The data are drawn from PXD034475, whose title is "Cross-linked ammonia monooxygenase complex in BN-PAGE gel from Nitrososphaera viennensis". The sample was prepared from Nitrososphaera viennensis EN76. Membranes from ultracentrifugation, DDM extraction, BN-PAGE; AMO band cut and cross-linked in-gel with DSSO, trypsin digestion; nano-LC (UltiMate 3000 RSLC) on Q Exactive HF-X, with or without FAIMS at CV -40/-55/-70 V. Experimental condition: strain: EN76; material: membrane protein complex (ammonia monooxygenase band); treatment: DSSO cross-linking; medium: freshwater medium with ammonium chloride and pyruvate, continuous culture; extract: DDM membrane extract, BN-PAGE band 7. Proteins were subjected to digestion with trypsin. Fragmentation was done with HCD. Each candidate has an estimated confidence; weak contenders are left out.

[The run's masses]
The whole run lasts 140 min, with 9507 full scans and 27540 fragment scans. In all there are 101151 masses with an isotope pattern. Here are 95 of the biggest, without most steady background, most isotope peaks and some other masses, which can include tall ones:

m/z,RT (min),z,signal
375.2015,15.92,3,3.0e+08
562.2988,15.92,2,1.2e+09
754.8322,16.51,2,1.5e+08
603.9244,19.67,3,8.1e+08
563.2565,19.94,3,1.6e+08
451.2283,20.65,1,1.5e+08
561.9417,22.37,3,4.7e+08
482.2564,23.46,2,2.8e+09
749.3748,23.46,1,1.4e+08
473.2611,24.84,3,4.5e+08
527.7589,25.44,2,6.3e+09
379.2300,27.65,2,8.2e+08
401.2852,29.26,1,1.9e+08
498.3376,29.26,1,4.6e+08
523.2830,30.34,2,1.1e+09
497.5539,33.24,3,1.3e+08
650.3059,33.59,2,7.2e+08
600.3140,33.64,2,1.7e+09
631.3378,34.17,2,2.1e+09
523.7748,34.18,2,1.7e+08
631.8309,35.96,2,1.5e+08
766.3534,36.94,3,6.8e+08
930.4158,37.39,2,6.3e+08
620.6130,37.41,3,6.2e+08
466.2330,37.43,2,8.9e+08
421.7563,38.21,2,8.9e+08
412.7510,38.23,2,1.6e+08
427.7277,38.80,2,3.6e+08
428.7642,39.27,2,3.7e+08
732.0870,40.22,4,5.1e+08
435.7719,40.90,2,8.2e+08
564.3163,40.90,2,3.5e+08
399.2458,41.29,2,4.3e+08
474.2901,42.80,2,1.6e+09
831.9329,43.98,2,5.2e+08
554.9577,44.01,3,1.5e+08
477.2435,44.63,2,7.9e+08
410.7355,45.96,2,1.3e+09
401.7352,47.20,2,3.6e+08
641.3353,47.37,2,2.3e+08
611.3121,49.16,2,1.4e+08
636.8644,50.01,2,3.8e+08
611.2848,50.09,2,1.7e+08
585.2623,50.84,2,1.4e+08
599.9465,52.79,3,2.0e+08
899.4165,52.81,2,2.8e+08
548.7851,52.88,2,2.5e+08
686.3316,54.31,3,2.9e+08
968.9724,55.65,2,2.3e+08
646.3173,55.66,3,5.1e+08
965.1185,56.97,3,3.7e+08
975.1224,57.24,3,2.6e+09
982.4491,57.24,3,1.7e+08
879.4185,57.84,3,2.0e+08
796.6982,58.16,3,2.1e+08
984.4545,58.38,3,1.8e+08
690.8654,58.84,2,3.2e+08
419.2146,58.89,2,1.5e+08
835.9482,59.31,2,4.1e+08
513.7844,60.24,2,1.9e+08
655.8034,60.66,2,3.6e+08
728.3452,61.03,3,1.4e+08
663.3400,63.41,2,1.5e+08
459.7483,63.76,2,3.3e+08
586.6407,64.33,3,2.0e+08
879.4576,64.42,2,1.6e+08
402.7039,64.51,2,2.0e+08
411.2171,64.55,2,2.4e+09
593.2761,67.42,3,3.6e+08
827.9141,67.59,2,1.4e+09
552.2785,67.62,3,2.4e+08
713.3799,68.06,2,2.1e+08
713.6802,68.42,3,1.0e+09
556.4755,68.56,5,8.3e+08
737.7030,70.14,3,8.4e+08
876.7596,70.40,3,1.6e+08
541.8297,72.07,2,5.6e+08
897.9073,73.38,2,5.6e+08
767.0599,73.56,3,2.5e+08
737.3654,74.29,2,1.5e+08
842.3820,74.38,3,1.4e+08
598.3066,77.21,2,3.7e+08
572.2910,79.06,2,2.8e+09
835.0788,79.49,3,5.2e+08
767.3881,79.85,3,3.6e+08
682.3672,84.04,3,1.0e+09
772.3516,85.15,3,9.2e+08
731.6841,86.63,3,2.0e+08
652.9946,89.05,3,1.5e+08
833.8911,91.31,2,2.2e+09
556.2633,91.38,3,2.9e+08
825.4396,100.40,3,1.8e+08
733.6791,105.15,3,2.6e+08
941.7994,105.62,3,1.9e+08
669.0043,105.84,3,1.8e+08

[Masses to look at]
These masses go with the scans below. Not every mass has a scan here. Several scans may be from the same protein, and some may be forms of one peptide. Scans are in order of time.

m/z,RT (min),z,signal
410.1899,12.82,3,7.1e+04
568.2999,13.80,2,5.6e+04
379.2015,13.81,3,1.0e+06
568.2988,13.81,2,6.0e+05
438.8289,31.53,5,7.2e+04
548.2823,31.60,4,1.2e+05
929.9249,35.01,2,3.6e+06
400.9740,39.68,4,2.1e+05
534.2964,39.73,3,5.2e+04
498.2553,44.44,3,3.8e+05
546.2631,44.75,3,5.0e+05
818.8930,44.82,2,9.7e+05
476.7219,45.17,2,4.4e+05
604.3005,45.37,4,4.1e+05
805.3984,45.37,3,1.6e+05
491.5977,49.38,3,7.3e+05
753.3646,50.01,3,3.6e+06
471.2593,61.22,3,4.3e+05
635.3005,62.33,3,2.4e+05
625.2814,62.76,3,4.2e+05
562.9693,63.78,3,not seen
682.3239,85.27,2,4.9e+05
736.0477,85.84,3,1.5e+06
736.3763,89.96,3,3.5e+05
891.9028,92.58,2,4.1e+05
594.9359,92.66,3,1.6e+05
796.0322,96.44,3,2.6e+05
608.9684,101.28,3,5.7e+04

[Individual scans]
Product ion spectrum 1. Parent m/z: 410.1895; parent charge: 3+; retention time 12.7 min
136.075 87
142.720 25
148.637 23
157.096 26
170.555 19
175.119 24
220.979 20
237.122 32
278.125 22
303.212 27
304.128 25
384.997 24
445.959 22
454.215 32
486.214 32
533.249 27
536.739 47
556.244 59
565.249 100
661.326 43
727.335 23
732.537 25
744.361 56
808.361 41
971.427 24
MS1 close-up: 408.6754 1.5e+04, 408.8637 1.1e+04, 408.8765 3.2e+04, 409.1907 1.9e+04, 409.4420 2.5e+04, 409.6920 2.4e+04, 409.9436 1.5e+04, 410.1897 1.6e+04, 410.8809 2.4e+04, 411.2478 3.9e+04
Possible peptides: {"VGTYM(+15.99)NDEKR": 0.99}
Protein: Small ribosomal subunit protein uS19 (rps19p, A0A060HH67)
Matched peaks: 175.119: y1, 303.212: y2, 661.326: y5, 808.361: y6, 971.427: y7, 486.214: y7^2, 536.739: y8^2, 565.249: y9^2, 157.096: b2, 744.361: y6-CH4SO, 454.215: y7-CH4SO^2, 533.249: y9-CH4SO^2, 556.244: y9-H2O^2, 136.075: imm. Y

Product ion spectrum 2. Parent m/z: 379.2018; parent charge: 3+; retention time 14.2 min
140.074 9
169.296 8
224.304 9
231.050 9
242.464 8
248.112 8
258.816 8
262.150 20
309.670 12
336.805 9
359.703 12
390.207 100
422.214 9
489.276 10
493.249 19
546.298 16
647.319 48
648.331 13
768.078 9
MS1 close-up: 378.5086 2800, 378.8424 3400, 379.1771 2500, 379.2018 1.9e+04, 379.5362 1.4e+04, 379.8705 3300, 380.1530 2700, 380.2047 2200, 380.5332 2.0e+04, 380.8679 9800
Possible peptides: {"VQHGAPGVGASR": 0.99}
Protein: Small ribosomal subunit protein uS19 (rps19p, A0A060HH67)
Matched peaks: 262.150: y2, 390.207: y4, 489.276: y5, 546.298: y6, 422.214: b4, 493.249: b5, 647.319: b7

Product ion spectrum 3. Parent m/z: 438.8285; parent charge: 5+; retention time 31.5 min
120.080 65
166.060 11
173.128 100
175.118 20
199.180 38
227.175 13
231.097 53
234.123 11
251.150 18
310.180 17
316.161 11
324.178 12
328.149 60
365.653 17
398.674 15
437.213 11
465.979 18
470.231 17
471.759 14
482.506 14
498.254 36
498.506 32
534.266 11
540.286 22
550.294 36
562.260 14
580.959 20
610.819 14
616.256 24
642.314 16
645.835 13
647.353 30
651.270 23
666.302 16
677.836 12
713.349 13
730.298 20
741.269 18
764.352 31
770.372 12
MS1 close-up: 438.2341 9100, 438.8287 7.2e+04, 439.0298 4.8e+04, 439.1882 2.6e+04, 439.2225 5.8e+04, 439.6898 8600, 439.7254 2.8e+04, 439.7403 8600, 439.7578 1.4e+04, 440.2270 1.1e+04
Possible peptides: {"SIIHSLNAAGM(+15.99)HTRPVQADR": 0.90}
Protein: Putative UPF0142 protein (NVIE_013960, A0A060HQ07)
Matched peaks: 175.118: y1, 471.759: y8^2, 540.286: y9^2, 642.314: y11^2, 677.836: y12^2, 713.349: y13^2, 770.372: y14^2, 645.835: y12-CH4SO^2, 173.128: a2

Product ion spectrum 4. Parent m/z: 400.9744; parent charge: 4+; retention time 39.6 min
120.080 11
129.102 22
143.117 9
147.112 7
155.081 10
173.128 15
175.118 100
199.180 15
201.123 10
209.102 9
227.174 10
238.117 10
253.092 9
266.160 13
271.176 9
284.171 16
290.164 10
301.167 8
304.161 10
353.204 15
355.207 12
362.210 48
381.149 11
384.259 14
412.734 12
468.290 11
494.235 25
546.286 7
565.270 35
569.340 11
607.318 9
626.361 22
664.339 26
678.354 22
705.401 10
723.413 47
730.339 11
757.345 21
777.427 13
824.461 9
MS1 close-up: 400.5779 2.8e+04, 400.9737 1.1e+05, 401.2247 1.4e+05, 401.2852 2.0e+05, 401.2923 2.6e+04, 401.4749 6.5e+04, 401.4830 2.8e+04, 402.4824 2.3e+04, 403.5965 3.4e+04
Possible peptides: {"LGAHDIAVTPGTLAHK": 0.99}
Protein: CTP synthase (pyrG, A0A060HNG8)
Matched peaks: 147.112: y1, 284.171: y2, 355.207: y3, 468.290: y4, 569.340: y5, 626.361: y6, 723.413: y7, 362.210: y7^2, 824.461: y8, 412.734: y8^2, 494.235: b5, 607.318: b6, 304.161: b6^2, 678.354: b7, 777.427: b8, 129.102: y1-H2O, 266.160: y2-H2O, 705.401: y7-H2O, 353.204: y7-H2O^2, 143.117: a2, 155.081: int(PG), 173.128: int(VT-CO), 201.123: int(VT), 209.102: int(AH), 253.092: int(HD), 381.149: int(GAHD)

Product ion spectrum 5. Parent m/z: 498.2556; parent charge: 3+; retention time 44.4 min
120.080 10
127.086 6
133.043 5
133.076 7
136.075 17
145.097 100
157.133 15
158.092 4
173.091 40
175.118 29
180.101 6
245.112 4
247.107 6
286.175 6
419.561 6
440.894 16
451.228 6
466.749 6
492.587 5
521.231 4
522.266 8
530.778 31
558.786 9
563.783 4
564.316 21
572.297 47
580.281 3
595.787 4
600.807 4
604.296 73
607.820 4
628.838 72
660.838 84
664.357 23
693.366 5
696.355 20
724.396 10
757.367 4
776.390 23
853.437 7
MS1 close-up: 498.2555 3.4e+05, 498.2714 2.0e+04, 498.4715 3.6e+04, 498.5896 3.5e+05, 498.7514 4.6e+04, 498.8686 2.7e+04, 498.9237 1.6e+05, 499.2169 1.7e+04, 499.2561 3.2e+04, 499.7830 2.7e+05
Possible peptides: {"TAIM(+15.99)QRPDLFER": 0.99}
Protein: Nitrososphaera output domain-containing protein (NVIE_026210, A0A060HP42)
Matched peaks: 175.118: y1, 451.228: y3, 564.316: y4, 776.390: y6, 466.749: y7^2, 530.778: y8^2, 604.296: y9^2, 660.838: y10^2, 440.894: y10^3, 696.355: y11^2, 173.091: b2, 286.175: b3, 158.092: y1-NH3, 522.266: y8-NH3^2, 572.297: y9-CH4SO^2, 595.787: y9-NH3^2, 628.838: y10-CH4SO^2, 664.357: y11-CH4SO^2, 145.097: a2, 120.080: imm. F

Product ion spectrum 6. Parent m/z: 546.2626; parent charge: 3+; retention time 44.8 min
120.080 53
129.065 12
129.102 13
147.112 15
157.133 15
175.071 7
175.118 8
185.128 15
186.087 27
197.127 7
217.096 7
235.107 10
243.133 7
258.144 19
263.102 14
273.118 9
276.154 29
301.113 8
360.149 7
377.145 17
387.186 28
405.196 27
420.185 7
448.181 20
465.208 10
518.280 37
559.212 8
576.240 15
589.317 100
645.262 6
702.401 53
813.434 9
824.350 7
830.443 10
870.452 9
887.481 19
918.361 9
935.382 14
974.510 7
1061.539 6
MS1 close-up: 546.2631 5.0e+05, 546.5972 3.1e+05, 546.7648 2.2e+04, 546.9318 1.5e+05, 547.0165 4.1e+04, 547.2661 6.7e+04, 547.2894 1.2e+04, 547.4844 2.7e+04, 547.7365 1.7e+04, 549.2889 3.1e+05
Possible peptides: {"FDNAQSSGQIAIEEK": 0.99}
Protein: Uncharacterized protein (NVIE_021780, A0A060HLV5)
Matched peaks: 147.112: y1, 276.154: y2, 405.196: y3, 518.280: y4, 589.317: y5, 702.401: y6, 887.481: y8, 974.510: y9, 1061.539: y10, 263.102: b2, 377.145: b3, 448.181: b4, 576.240: b5, 935.382: b9, 129.102: y1-H2O, 258.144: y2-H2O, 387.186: y3-H2O, 813.434: y7-NH3, 870.452: y8-NH3, 559.212: b5-NH3, 645.262: b6-H2O, 918.361: b9-NH3, 235.107: a2, 420.185: a4, 157.133: int(IA-CO), 175.071: int(SS), 185.128: int(IA), 186.087: int(NA), 243.133: int(IE), 273.118: int(SGQ), 301.113: int(DNA), 360.149: int(QSSG), 120.080: imm. F

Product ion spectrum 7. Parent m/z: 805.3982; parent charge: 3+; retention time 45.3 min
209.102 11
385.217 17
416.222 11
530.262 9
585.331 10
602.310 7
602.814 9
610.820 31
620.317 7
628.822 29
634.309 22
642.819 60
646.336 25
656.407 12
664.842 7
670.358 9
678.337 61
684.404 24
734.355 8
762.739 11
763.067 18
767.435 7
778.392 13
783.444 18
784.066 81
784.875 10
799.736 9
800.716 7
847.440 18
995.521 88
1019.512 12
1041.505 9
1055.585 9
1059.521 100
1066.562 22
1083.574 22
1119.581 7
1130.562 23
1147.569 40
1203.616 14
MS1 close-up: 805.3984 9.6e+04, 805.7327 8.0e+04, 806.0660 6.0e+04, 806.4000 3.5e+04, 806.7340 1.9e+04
Possible peptides: {"RIDTVVM(+15.99)STQHAPDIGM(+15.99)NQLR": 0.99}
Protein: Methionine adenosyltransferase (metK, A0A060HM19)
Matched peaks: 734.355: y6, 847.440: y7, 1059.521: y9, 530.262: y9^2, 1130.562: y10, 634.309: y11^2, 385.217: b3, 585.331: b5, 684.404: b6, 416.222: b7^2, 1019.512: b9, 1147.569: b10, 642.819: b11^2, 678.337: b12^2, 670.358: y6-CH4SO, 783.444: y7-CH4SO, 995.521: y9-CH4SO, 1041.505: y9-H2O, 1066.562: y10-CH4SO, 1203.616: y11-CH4SO, 602.310: y11-CH4SO^2, 767.435: b7-CH4SO, 1083.574: b10-CH4SO, 656.407: a6, 1119.581: a10, 784.066: prec-CH4SO^3, 209.102: int(HA), 602.814: y11-CH4SO^2 13C

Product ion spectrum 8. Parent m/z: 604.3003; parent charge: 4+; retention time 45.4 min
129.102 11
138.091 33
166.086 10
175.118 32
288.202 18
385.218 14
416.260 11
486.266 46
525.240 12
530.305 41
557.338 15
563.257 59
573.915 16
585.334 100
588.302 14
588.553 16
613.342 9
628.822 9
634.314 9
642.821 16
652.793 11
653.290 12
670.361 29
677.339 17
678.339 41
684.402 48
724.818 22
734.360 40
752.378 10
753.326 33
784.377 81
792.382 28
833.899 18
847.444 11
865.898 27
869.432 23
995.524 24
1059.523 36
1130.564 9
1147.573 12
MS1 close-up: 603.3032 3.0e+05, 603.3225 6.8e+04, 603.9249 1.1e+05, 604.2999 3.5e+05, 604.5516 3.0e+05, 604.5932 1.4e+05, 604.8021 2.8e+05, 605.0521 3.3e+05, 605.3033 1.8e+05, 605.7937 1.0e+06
Same neutral mass as scan 7, in a different charge state and at about the same time. Recurring here: that scan's b10, b11^2, b12^2, y6, y7, y9, y10 and y11^2.
Possible peptides: {"RIDTVVM(+15.99)STQHAPDIGM(+15.99)NQLR": 0.99}
Protein: Methionine adenosyltransferase (metK, A0A060HM19)
Matched peaks: 175.118: y1, 288.202: y2, 416.260: y3, 530.305: y4, 677.339: y5, 734.360: y6, 847.444: y7, 1059.523: y9, 1130.564: y10, 634.314: y11^2, 792.382: y14^2, 865.898: y15^2, 385.218: b3, 486.266: b4, 585.334: b5, 684.402: b6, 1147.573: b10, 642.821: b11^2, 678.339: b12^2, 784.377: b14^2, 869.432: b16^2, 613.342: y5-CH4SO, 670.361: y6-CH4SO, 995.524: y9-CH4SO, 833.899: y15-CH4SO^2, 557.338: a5, 588.302: prec-CH4SO^4, 588.553: prec-CH4SO^4 13C

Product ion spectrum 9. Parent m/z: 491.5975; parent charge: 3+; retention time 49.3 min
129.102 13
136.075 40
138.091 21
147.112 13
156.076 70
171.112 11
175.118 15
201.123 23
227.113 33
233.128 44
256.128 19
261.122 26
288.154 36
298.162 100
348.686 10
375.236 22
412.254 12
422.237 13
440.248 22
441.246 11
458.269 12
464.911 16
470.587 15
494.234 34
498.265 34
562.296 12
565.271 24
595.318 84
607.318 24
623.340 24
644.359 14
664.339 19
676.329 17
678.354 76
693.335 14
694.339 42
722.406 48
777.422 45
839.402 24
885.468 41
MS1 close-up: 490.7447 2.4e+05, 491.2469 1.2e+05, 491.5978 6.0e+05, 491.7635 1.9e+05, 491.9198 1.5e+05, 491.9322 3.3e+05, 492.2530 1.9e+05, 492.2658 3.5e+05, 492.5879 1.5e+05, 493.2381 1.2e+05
Relative to scan 4, this peptide measures about 128.10 Da lighter. Recurring here: scan 4's b5, b6, b7 and b8. Moved by the same mass: that scan's y2 to 156.076 (y1 here), y3 to 227.113 (y2 here), y5 to 441.246 (y4 here), y6 to 498.265 (y5 here), y7 to 595.318 (y6 here).
Possible peptides: {"LGAHDIAVTPGTLAH": 0.99}
Protein: CTP synthase (pyrG, A0A060HNG8)
Matched peaks: 156.076: y1, 227.113: y2, 441.246: y4, 498.265: y5, 595.318: y6, 298.162: y6^2, 348.686: y7^2, 171.112: b2, 494.234: b5, 607.318: b6, 678.354: b7, 777.422: b8, 201.123: int(VT), 256.128: int(TPG), 440.248: int(PGTLA)

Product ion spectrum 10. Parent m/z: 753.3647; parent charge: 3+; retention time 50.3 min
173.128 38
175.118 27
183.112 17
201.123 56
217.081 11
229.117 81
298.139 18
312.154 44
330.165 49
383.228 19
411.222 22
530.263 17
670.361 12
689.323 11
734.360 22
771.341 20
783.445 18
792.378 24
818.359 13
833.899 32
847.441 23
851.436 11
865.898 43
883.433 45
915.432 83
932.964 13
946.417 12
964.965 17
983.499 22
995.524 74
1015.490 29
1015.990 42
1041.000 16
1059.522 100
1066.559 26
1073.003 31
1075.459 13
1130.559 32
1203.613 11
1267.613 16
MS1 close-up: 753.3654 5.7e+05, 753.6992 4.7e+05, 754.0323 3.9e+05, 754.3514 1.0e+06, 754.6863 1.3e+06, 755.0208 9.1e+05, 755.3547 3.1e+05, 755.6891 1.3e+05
Relative to scan 8, the neutral mass is about 156.10 Da lighter. The peaks in common include that scan's y1, y6, y7, y9, y10, y14^2 and y15^2. Shifted by that mass: that scan's b3 to 229.117 (b2 here), b4 to 330.165 (b3 here).
Possible peptides: {"IDTVVM(+15.99)STQHAPDIGM(+15.99)NQLR": 0.99}
Protein: Methionine adenosyltransferase (metK, A0A060HM19)
Matched peaks: 175.118: y1, 734.360: y6, 847.441: y7, 1059.522: y9, 530.263: y9^2, 1130.559: y10, 1267.613: y11, 792.378: y14^2, 865.898: y15^2, 915.432: y16^2, 964.965: y17^2, 1015.490: y18^2, 1073.003: y19^2, 229.117: b2, 330.165: b3, 670.361: y6-CH4SO, 783.445: y7-CH4SO, 995.524: y9-CH4SO, 1066.559: y10-CH4SO, 1203.613: y11-CH4SO, 833.899: y15-CH4SO^2, 883.433: y16-CH4SO^2, 932.964: y17-CH4SO^2, 1041.000: y19-CH4SO^2, 312.154: b3-H2O, 411.222: b4-H2O, 201.123: a2, 217.081: int(DT), 1015.990: y18^2 13C
Likely co-fragmented peptide: IATSSGEILGEQEQEQEQER, 3+, precursor 754.35. Ions: 689.323: y5, 818.359: y6, 946.417: y7, 1075.459: y8

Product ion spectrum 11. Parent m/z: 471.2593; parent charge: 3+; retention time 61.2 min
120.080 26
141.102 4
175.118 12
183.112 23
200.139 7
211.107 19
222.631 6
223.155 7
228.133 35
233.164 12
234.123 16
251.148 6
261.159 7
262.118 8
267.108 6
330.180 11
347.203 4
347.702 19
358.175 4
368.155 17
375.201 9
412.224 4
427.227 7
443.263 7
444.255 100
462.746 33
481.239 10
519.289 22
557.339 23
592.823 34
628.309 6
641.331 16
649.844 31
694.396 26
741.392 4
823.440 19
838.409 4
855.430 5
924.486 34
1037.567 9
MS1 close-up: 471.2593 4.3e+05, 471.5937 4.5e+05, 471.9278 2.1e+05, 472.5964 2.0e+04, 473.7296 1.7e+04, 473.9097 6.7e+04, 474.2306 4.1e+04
Possible peptides: {"LNFLTEHIPTAR": 0.99}
Protein: Putative rhodanese sulfurtransferase (NVIE_025130, A0A060HUL3)
Matched peaks: 175.118: y1, 347.203: y3, 444.255: y4, 222.631: y4^2, 557.339: y5, 694.396: y6, 347.702: y6^2, 823.440: y7, 412.224: y7^2, 924.486: y8, 462.746: y8^2, 1037.567: y9, 519.289: y9^2, 592.823: y10^2, 649.844: y11^2, 228.133: b2, 375.201: b3, 855.430: b7, 427.227: y4-NH3, 641.331: y11-NH3^2, 211.107: b2-NH3, 358.175: b3-NH3, 838.409: b7-NH3, 200.139: a2, 223.155: int(HI-CO), 233.164: int(FL-CO), 234.123: int(NF-CO), 251.148: int(HI), 261.159: int(FL), 262.118: int(NF), 267.108: int(EH), 368.155: int(TEH), 481.239: int(LTEH), 120.080: imm. F

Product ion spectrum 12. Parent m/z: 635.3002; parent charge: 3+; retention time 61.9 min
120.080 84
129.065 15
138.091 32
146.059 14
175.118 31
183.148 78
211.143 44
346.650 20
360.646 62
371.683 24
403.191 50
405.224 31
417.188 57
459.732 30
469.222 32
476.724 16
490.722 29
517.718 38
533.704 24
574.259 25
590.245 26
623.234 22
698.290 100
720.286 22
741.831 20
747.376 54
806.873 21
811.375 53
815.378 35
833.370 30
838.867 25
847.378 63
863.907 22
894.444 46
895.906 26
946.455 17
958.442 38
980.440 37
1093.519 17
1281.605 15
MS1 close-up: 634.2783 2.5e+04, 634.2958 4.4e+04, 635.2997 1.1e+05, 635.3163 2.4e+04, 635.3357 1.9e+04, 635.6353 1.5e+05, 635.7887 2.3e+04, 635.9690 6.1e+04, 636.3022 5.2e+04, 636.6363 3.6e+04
Possible peptides: {"LPPNHNC(+57.02)LFINDFM(+15.99)R": 0.99}
Protein: Peptidase M50 (Modular protein) (NVIE_026290, A0A060HN48)
Matched peaks: 175.118: y1, 469.222: y3, 698.290: y5, 811.375: y6, 958.442: y7, 741.831: y11^2, 847.378: y13^2, 895.906: y14^2, 211.143: b2, 833.370: b7, 417.188: b7^2, 946.455: b8, 1093.519: b9, 405.224: y3-CH4SO, 747.376: y6-CH4SO, 894.444: y7-CH4SO, 1281.605: y10-CH4SO, 815.378: y13-CH4SO^2, 838.867: y13-NH3^2, 863.907: y14-CH4SO^2, 183.148: a2, 623.234: int(PNHNC(+57.02)), 720.286: int(PPNHNC(+57.02)), 120.080: imm. F

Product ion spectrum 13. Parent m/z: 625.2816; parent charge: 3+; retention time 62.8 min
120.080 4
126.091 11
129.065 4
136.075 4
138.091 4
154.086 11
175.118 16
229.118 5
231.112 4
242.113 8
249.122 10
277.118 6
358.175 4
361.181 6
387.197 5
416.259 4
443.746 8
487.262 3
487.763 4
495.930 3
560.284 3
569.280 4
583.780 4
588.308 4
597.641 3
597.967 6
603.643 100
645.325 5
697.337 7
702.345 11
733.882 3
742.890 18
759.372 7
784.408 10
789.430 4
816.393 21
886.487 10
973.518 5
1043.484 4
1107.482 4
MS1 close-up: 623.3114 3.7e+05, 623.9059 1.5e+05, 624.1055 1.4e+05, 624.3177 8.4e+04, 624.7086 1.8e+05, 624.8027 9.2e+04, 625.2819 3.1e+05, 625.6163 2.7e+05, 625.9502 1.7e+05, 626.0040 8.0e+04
Possible peptides: {"EFVEYVSGM(+15.99)GGGGGGLGER": 0.99}
Protein: Peptidase M50 (Modular protein) (NVIE_026290, A0A060HN48)
Matched peaks: 175.118: y1, 361.181: y3, 588.308: y6, 645.325: y7, 702.345: y8, 759.372: y9, 816.393: y10, 1107.482: y13, 277.118: b2, 1043.484: y13-CH4SO, 358.175: b3-H2O, 249.122: a2, 120.080: imm. F, 136.075: imm. Y

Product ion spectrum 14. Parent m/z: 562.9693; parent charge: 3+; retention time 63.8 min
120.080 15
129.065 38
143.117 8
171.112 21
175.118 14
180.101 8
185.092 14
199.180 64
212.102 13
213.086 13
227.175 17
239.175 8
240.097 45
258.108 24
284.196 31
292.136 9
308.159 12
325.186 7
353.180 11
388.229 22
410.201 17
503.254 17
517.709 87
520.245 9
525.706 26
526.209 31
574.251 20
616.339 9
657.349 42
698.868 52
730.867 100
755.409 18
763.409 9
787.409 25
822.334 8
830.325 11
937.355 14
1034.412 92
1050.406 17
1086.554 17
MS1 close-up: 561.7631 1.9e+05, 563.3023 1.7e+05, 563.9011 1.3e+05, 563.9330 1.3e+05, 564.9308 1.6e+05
Possible peptides: {"LLM(+15.99)ARPPEFLDVNR": 0.99}
Protein: HTH bat-type domain-containing protein (NVIE_012650, A0A060HJ00)
Matched peaks: 175.118: y1, 388.229: y3, 503.254: y4, 616.339: y5, 763.409: y6, 1086.554: y9, 657.349: y11^2, 730.867: y12^2, 787.409: y13^2, 227.175: b2, 698.868: y12-CH4SO^2, 755.409: y13-CH4SO^2, 199.180: a2, 120.080: imm. F

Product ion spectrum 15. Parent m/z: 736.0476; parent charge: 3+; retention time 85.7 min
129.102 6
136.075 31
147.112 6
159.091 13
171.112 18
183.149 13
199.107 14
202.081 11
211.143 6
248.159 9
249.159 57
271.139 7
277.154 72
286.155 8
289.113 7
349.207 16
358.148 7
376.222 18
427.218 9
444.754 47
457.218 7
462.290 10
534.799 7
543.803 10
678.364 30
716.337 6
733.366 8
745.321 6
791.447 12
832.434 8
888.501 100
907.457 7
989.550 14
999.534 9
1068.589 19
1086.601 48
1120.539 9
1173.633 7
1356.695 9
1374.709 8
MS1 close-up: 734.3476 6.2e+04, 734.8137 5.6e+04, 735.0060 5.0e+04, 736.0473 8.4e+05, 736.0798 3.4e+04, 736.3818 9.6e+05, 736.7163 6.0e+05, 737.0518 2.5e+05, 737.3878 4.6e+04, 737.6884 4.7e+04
Possible peptides: {"IYVWNGVSNSPTPLSEITTK": 0.99}
Protein: Uncharacterized protein (NVIE_021780, A0A060HLV5)
Matched peaks: 147.112: y1, 248.159: y2, 349.207: y3, 462.290: y4, 678.364: y6, 791.447: y7, 888.501: y8, 444.754: y8^2, 989.550: y9, 1086.601: y10, 543.803: y10^2, 1173.633: y11, 1374.709: y13, 277.154: b2, 376.222: b3, 733.366: b6, 832.434: b7, 1120.539: b10, 129.102: y1-H2O, 1068.589: y10-H2O, 534.799: y10-H2O^2, 1356.695: y13-H2O, 907.457: y17-NH3^2, 716.337: b6-NH3, 249.159: a2, 171.112: int(PT-CO), 183.149: int(PL-CO), 199.107: int(PT), 202.081: int(SN), 211.143: int(PL), 271.139: int(NGV), 286.155: int(VW), 289.113: int(SNS), 358.148: int(WNG), 427.218: int(PLSE), 457.218: int(VWNG), 136.075: imm. Y, 159.091: imm. W

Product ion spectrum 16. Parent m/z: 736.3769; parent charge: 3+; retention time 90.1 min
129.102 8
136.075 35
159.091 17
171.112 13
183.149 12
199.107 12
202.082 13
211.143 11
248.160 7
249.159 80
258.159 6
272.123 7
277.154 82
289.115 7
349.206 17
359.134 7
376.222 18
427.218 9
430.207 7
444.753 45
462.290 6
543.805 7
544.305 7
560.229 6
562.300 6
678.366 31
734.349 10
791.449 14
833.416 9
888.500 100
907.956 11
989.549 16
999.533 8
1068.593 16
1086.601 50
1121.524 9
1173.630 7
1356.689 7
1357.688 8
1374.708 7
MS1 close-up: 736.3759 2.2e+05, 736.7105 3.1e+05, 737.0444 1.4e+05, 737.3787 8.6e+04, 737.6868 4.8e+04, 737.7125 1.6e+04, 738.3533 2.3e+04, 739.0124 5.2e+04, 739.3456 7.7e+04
Compared with scan 15, this peptide measures about 0.99 Da heavier. The peaks in common include that scan's y7, y8, y8^2, y9, y10, y10^2, y11 and y13. Moved by the same mass: that scan's b6 to 734.349, b7 to 833.416, b10 to 1121.524.
Possible peptides: {"IYVWN(+0.98)GVSNSPTPLSEITTK": 0.95}
Protein: Uncharacterized protein (NVIE_021780, A0A060HLV5)
Matched peaks: 248.160: y2, 349.206: y3, 462.290: y4, 678.366: y6, 791.449: y7, 888.500: y8, 444.753: y8^2, 989.549: y9, 1086.601: y10, 543.805: y10^2, 1173.630: y11, 1374.708: y13, 277.154: b2, 376.222: b3, 562.300: b4, 734.349: b6, 833.416: b7, 1121.524: b10, 129.102: y1-H2O, 1068.593: y10-H2O, 1356.689: y13-H2O, 1357.688: y13-NH3, 249.159: a2, 171.112: int(PT-CO), 183.149: int(PL-CO), 199.107: int(PT), 202.082: int(SN), 211.143: int(PL), 272.123: int(N(+0.98)GV), 289.115: int(SNS), 359.134: int(WN(+0.98)G), 427.218: int(PLSE), 136.075: imm. Y, 159.091: imm. W, 544.305: y10^2 13C

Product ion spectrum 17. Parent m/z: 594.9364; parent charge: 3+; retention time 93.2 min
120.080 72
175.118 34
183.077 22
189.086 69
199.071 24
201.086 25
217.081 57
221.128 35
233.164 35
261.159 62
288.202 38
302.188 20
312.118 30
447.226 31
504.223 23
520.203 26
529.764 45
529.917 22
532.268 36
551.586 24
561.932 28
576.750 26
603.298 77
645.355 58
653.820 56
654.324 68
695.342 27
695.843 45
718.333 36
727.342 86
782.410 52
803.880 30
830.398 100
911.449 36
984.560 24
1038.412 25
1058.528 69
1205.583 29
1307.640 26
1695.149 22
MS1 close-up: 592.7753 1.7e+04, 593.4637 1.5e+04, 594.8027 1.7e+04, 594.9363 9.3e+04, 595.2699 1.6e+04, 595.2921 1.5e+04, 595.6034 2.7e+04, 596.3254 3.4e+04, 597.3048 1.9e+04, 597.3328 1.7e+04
Possible peptides: {"(+42.01)-ASEM(+15.99)TFFEHIDELR": 0.99}
Protein: Sec-independent protein translocase protein TatC (tatC, A0A060HQH9)
Matched peaks: 175.118: y1, 288.202: y2, 532.268: y4, 645.355: y5, 782.410: y6, 911.449: y7, 1058.528: y8, 529.764: y8^2, 1205.583: y9, 603.298: y9^2, 653.820: y10^2, 727.342: y11^2, 201.086: b2, 447.226: y7-H2O^2, 695.342: y11-CH4SO^2, 718.333: y11-H2O^2, 183.077: b2-H2O, 312.118: b3-H2O, 189.086: int(SE-CO), 199.071: int(SE-H2O), 217.081: int(SE), 120.080: imm. F, 654.324: y10^2 13C, 695.843: y11-CH4SO^2 13C

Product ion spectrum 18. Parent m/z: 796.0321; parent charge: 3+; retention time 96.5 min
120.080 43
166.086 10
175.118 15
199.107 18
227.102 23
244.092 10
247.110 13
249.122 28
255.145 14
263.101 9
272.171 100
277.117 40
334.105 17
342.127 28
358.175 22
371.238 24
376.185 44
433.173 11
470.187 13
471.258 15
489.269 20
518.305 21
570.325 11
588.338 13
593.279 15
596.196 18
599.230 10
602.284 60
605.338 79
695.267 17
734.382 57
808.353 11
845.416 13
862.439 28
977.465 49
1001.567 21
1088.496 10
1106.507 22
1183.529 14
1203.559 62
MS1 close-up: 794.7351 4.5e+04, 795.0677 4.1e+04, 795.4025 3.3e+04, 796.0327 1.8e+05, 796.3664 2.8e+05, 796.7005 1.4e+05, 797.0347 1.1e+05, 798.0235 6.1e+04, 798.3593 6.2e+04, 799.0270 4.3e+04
Possible peptides: {"EFVIVM(+15.99)GEFDPEDQESFVPR": 0.99}
Protein: Copper-containing nitrite reductase (aniA, A0A060HSA2)
Matched peaks: 175.118: y1, 272.171: y2, 371.238: y3, 518.305: y4, 605.338: y5, 734.382: y6, 862.439: y7, 977.465: y8, 1106.507: y9, 1203.559: y10, 602.284: y10^2, 277.117: b2, 376.185: b3, 489.269: b4, 588.338: b5, 1183.529: b10, 255.145: y2-NH3, 845.416: y7-NH3, 1088.496: y9-H2O, 593.279: y10-H2O^2, 358.175: b3-H2O, 471.258: b4-H2O, 570.325: b5-H2O, 249.122: a2, 199.107: int(PE-CO), 227.102: int(PE), 244.092: int(DQ), 247.110: int(VM(+15.99)), 263.101: int(FD), 334.105: int(M(+15.99)GE), 342.127: int(DPE), 433.173: int(VM(+15.99)GE), 470.187: int(PEDQ), 599.230: int(PEDQE), 120.080: imm. F

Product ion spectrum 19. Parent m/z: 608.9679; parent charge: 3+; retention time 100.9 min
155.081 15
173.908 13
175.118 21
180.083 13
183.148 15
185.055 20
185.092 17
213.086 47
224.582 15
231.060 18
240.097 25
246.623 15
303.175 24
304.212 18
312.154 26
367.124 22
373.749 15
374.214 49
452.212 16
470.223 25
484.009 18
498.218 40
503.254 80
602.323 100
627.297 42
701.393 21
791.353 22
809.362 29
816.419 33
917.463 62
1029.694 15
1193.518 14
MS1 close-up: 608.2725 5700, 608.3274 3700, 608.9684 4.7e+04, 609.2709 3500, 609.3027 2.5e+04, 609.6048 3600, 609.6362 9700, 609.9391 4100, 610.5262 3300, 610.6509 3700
Possible peptides: {"DDGPIPDVVTDVVEAQR": 0.99}
Protein: Ornithine cyclodeaminase (NVIE_014030, A0A060HJE4)
Matched peaks: 175.118: y1, 303.175: y2, 374.214: y3, 503.254: y4, 602.323: y5, 701.393: y6, 816.419: y7, 917.463: y8, 231.060: b2, 498.218: b5, 809.362: b8, 367.124: b4-H2O, 791.353: b8-H2O, 470.223: a5, 155.081: int(GP), 185.092: int(PD-CO), 213.086: int(PD), 312.154: int(PDV), 627.297: int(PDVVTD)

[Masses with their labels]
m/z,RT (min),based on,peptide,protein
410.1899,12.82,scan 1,VGTYM(+15.99)NDEKR,rps19p
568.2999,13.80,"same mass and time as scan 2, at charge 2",VQHGAPGVGASR,rps19p
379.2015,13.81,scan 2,VQHGAPGVGASR,rps19p
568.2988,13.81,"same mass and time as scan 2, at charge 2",VQHGAPGVGASR,rps19p
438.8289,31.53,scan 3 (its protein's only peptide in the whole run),SIIHSLNAAGM(+15.99)HTRPVQADR,Putative UPF0142 protein (A0A060HQ07) (rests on one peptide)
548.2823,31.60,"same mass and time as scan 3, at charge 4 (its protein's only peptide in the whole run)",SIIHSLNAAGM(+15.99)HTRPVQADR,Putative UPF0142 protein (A0A060HQ07) (rests on one peptide)
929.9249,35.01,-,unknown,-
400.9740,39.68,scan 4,LGAHDIAVTPGTLAHK,pyrG
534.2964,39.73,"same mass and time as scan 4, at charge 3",LGAHDIAVTPGTLAHK,pyrG
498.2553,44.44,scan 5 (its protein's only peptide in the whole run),TAIM(+15.99)QRPDLFER,Nitrososphaera output domain-containing protein (A0A060HP42) (rests on one peptide)
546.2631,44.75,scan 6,FDNAQSSGQIAIEEK,Uncharacterized protein (A0A060HLV5)
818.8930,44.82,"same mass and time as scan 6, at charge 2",FDNAQSSGQIAIEEK,Uncharacterized protein (A0A060HLV5)
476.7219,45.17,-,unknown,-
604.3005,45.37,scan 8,RIDTVVM(+15.99)STQHAPDIGM(+15.99)NQLR,metK
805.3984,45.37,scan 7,RIDTVVM(+15.99)STQHAPDIGM(+15.99)NQLR,metK
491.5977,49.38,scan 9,LGAHDIAVTPGTLAH,pyrG
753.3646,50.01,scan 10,IDTVVM(+15.99)STQHAPDIGM(+15.99)NQLR,metK
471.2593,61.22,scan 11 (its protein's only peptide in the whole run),LNFLTEHIPTAR,Putative rhodanese sulfurtransferase (A0A060HUL3) (rests on one peptide)
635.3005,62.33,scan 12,LPPNHNC(+57.02)LFINDFM(+15.99)R,Peptidase M50 (Modular protein) (A0A060HN48)
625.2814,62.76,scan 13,EFVEYVSGM(+15.99)GGGGGGLGER,Peptidase M50 (Modular protein) (A0A060HN48)
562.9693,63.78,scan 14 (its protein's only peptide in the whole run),LLM(+15.99)ARPPEFLDVNR,HTH bat-type domain-containing protein (A0A060HJ00) (rests on one peptide)
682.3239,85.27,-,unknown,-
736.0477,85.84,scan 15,IYVWNGVSNSPTPLSEITTK,Uncharacterized protein (A0A060HLV5)
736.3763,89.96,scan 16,IYVWN(+0.98)GVSNSPTPLSEITTK,Uncharacterized protein (A0A060HLV5)
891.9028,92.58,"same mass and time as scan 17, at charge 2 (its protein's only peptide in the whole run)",(+42.01)-ASEM(+15.99)TFFEHIDELR,tatC (rests on one peptide)
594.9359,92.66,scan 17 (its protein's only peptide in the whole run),(+42.01)-ASEM(+15.99)TFFEHIDELR,tatC (rests on one peptide)
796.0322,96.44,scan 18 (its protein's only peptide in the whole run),EFVIVM(+15.99)GEFDPEDQESFVPR,aniA (rests on one peptide)
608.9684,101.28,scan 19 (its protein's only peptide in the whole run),DDGPIPDVVTDVVEAQR,Ornithine cyclodeaminase (A0A060HJE4) (rests on one peptide)

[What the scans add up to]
- Scans 1 and 2: 2 peptides of Small ribosomal subunit protein uS19 (rps19p, A0A060HH67). These scans cover residues 39-48 and 116-127 of its 135 residues.
- Scans 4 and 9: 2 peptides of CTP synthase (pyrG, A0A060HNG8). These scans cover residues 444-459 of its 542 residues.
- Scans 6, 15 and 16: 2 peptides of Uncharacterized protein (NVIE_021780, A0A060HLV5). These scans cover residues 251-265 and 505-524 of its 530 residues.
- Scans 7, 8 and 10: 2 peptides of Methionine adenosyltransferase (metK, A0A060HM19). These scans cover residues 181-201 of its 380 residues.
- Scans 12 and 13: 2 peptides of Peptidase M50 (Modular protein) (NVIE_026290, A0A060HN48). These scans cover residues 29-43 and 50-68 of its 268 residues.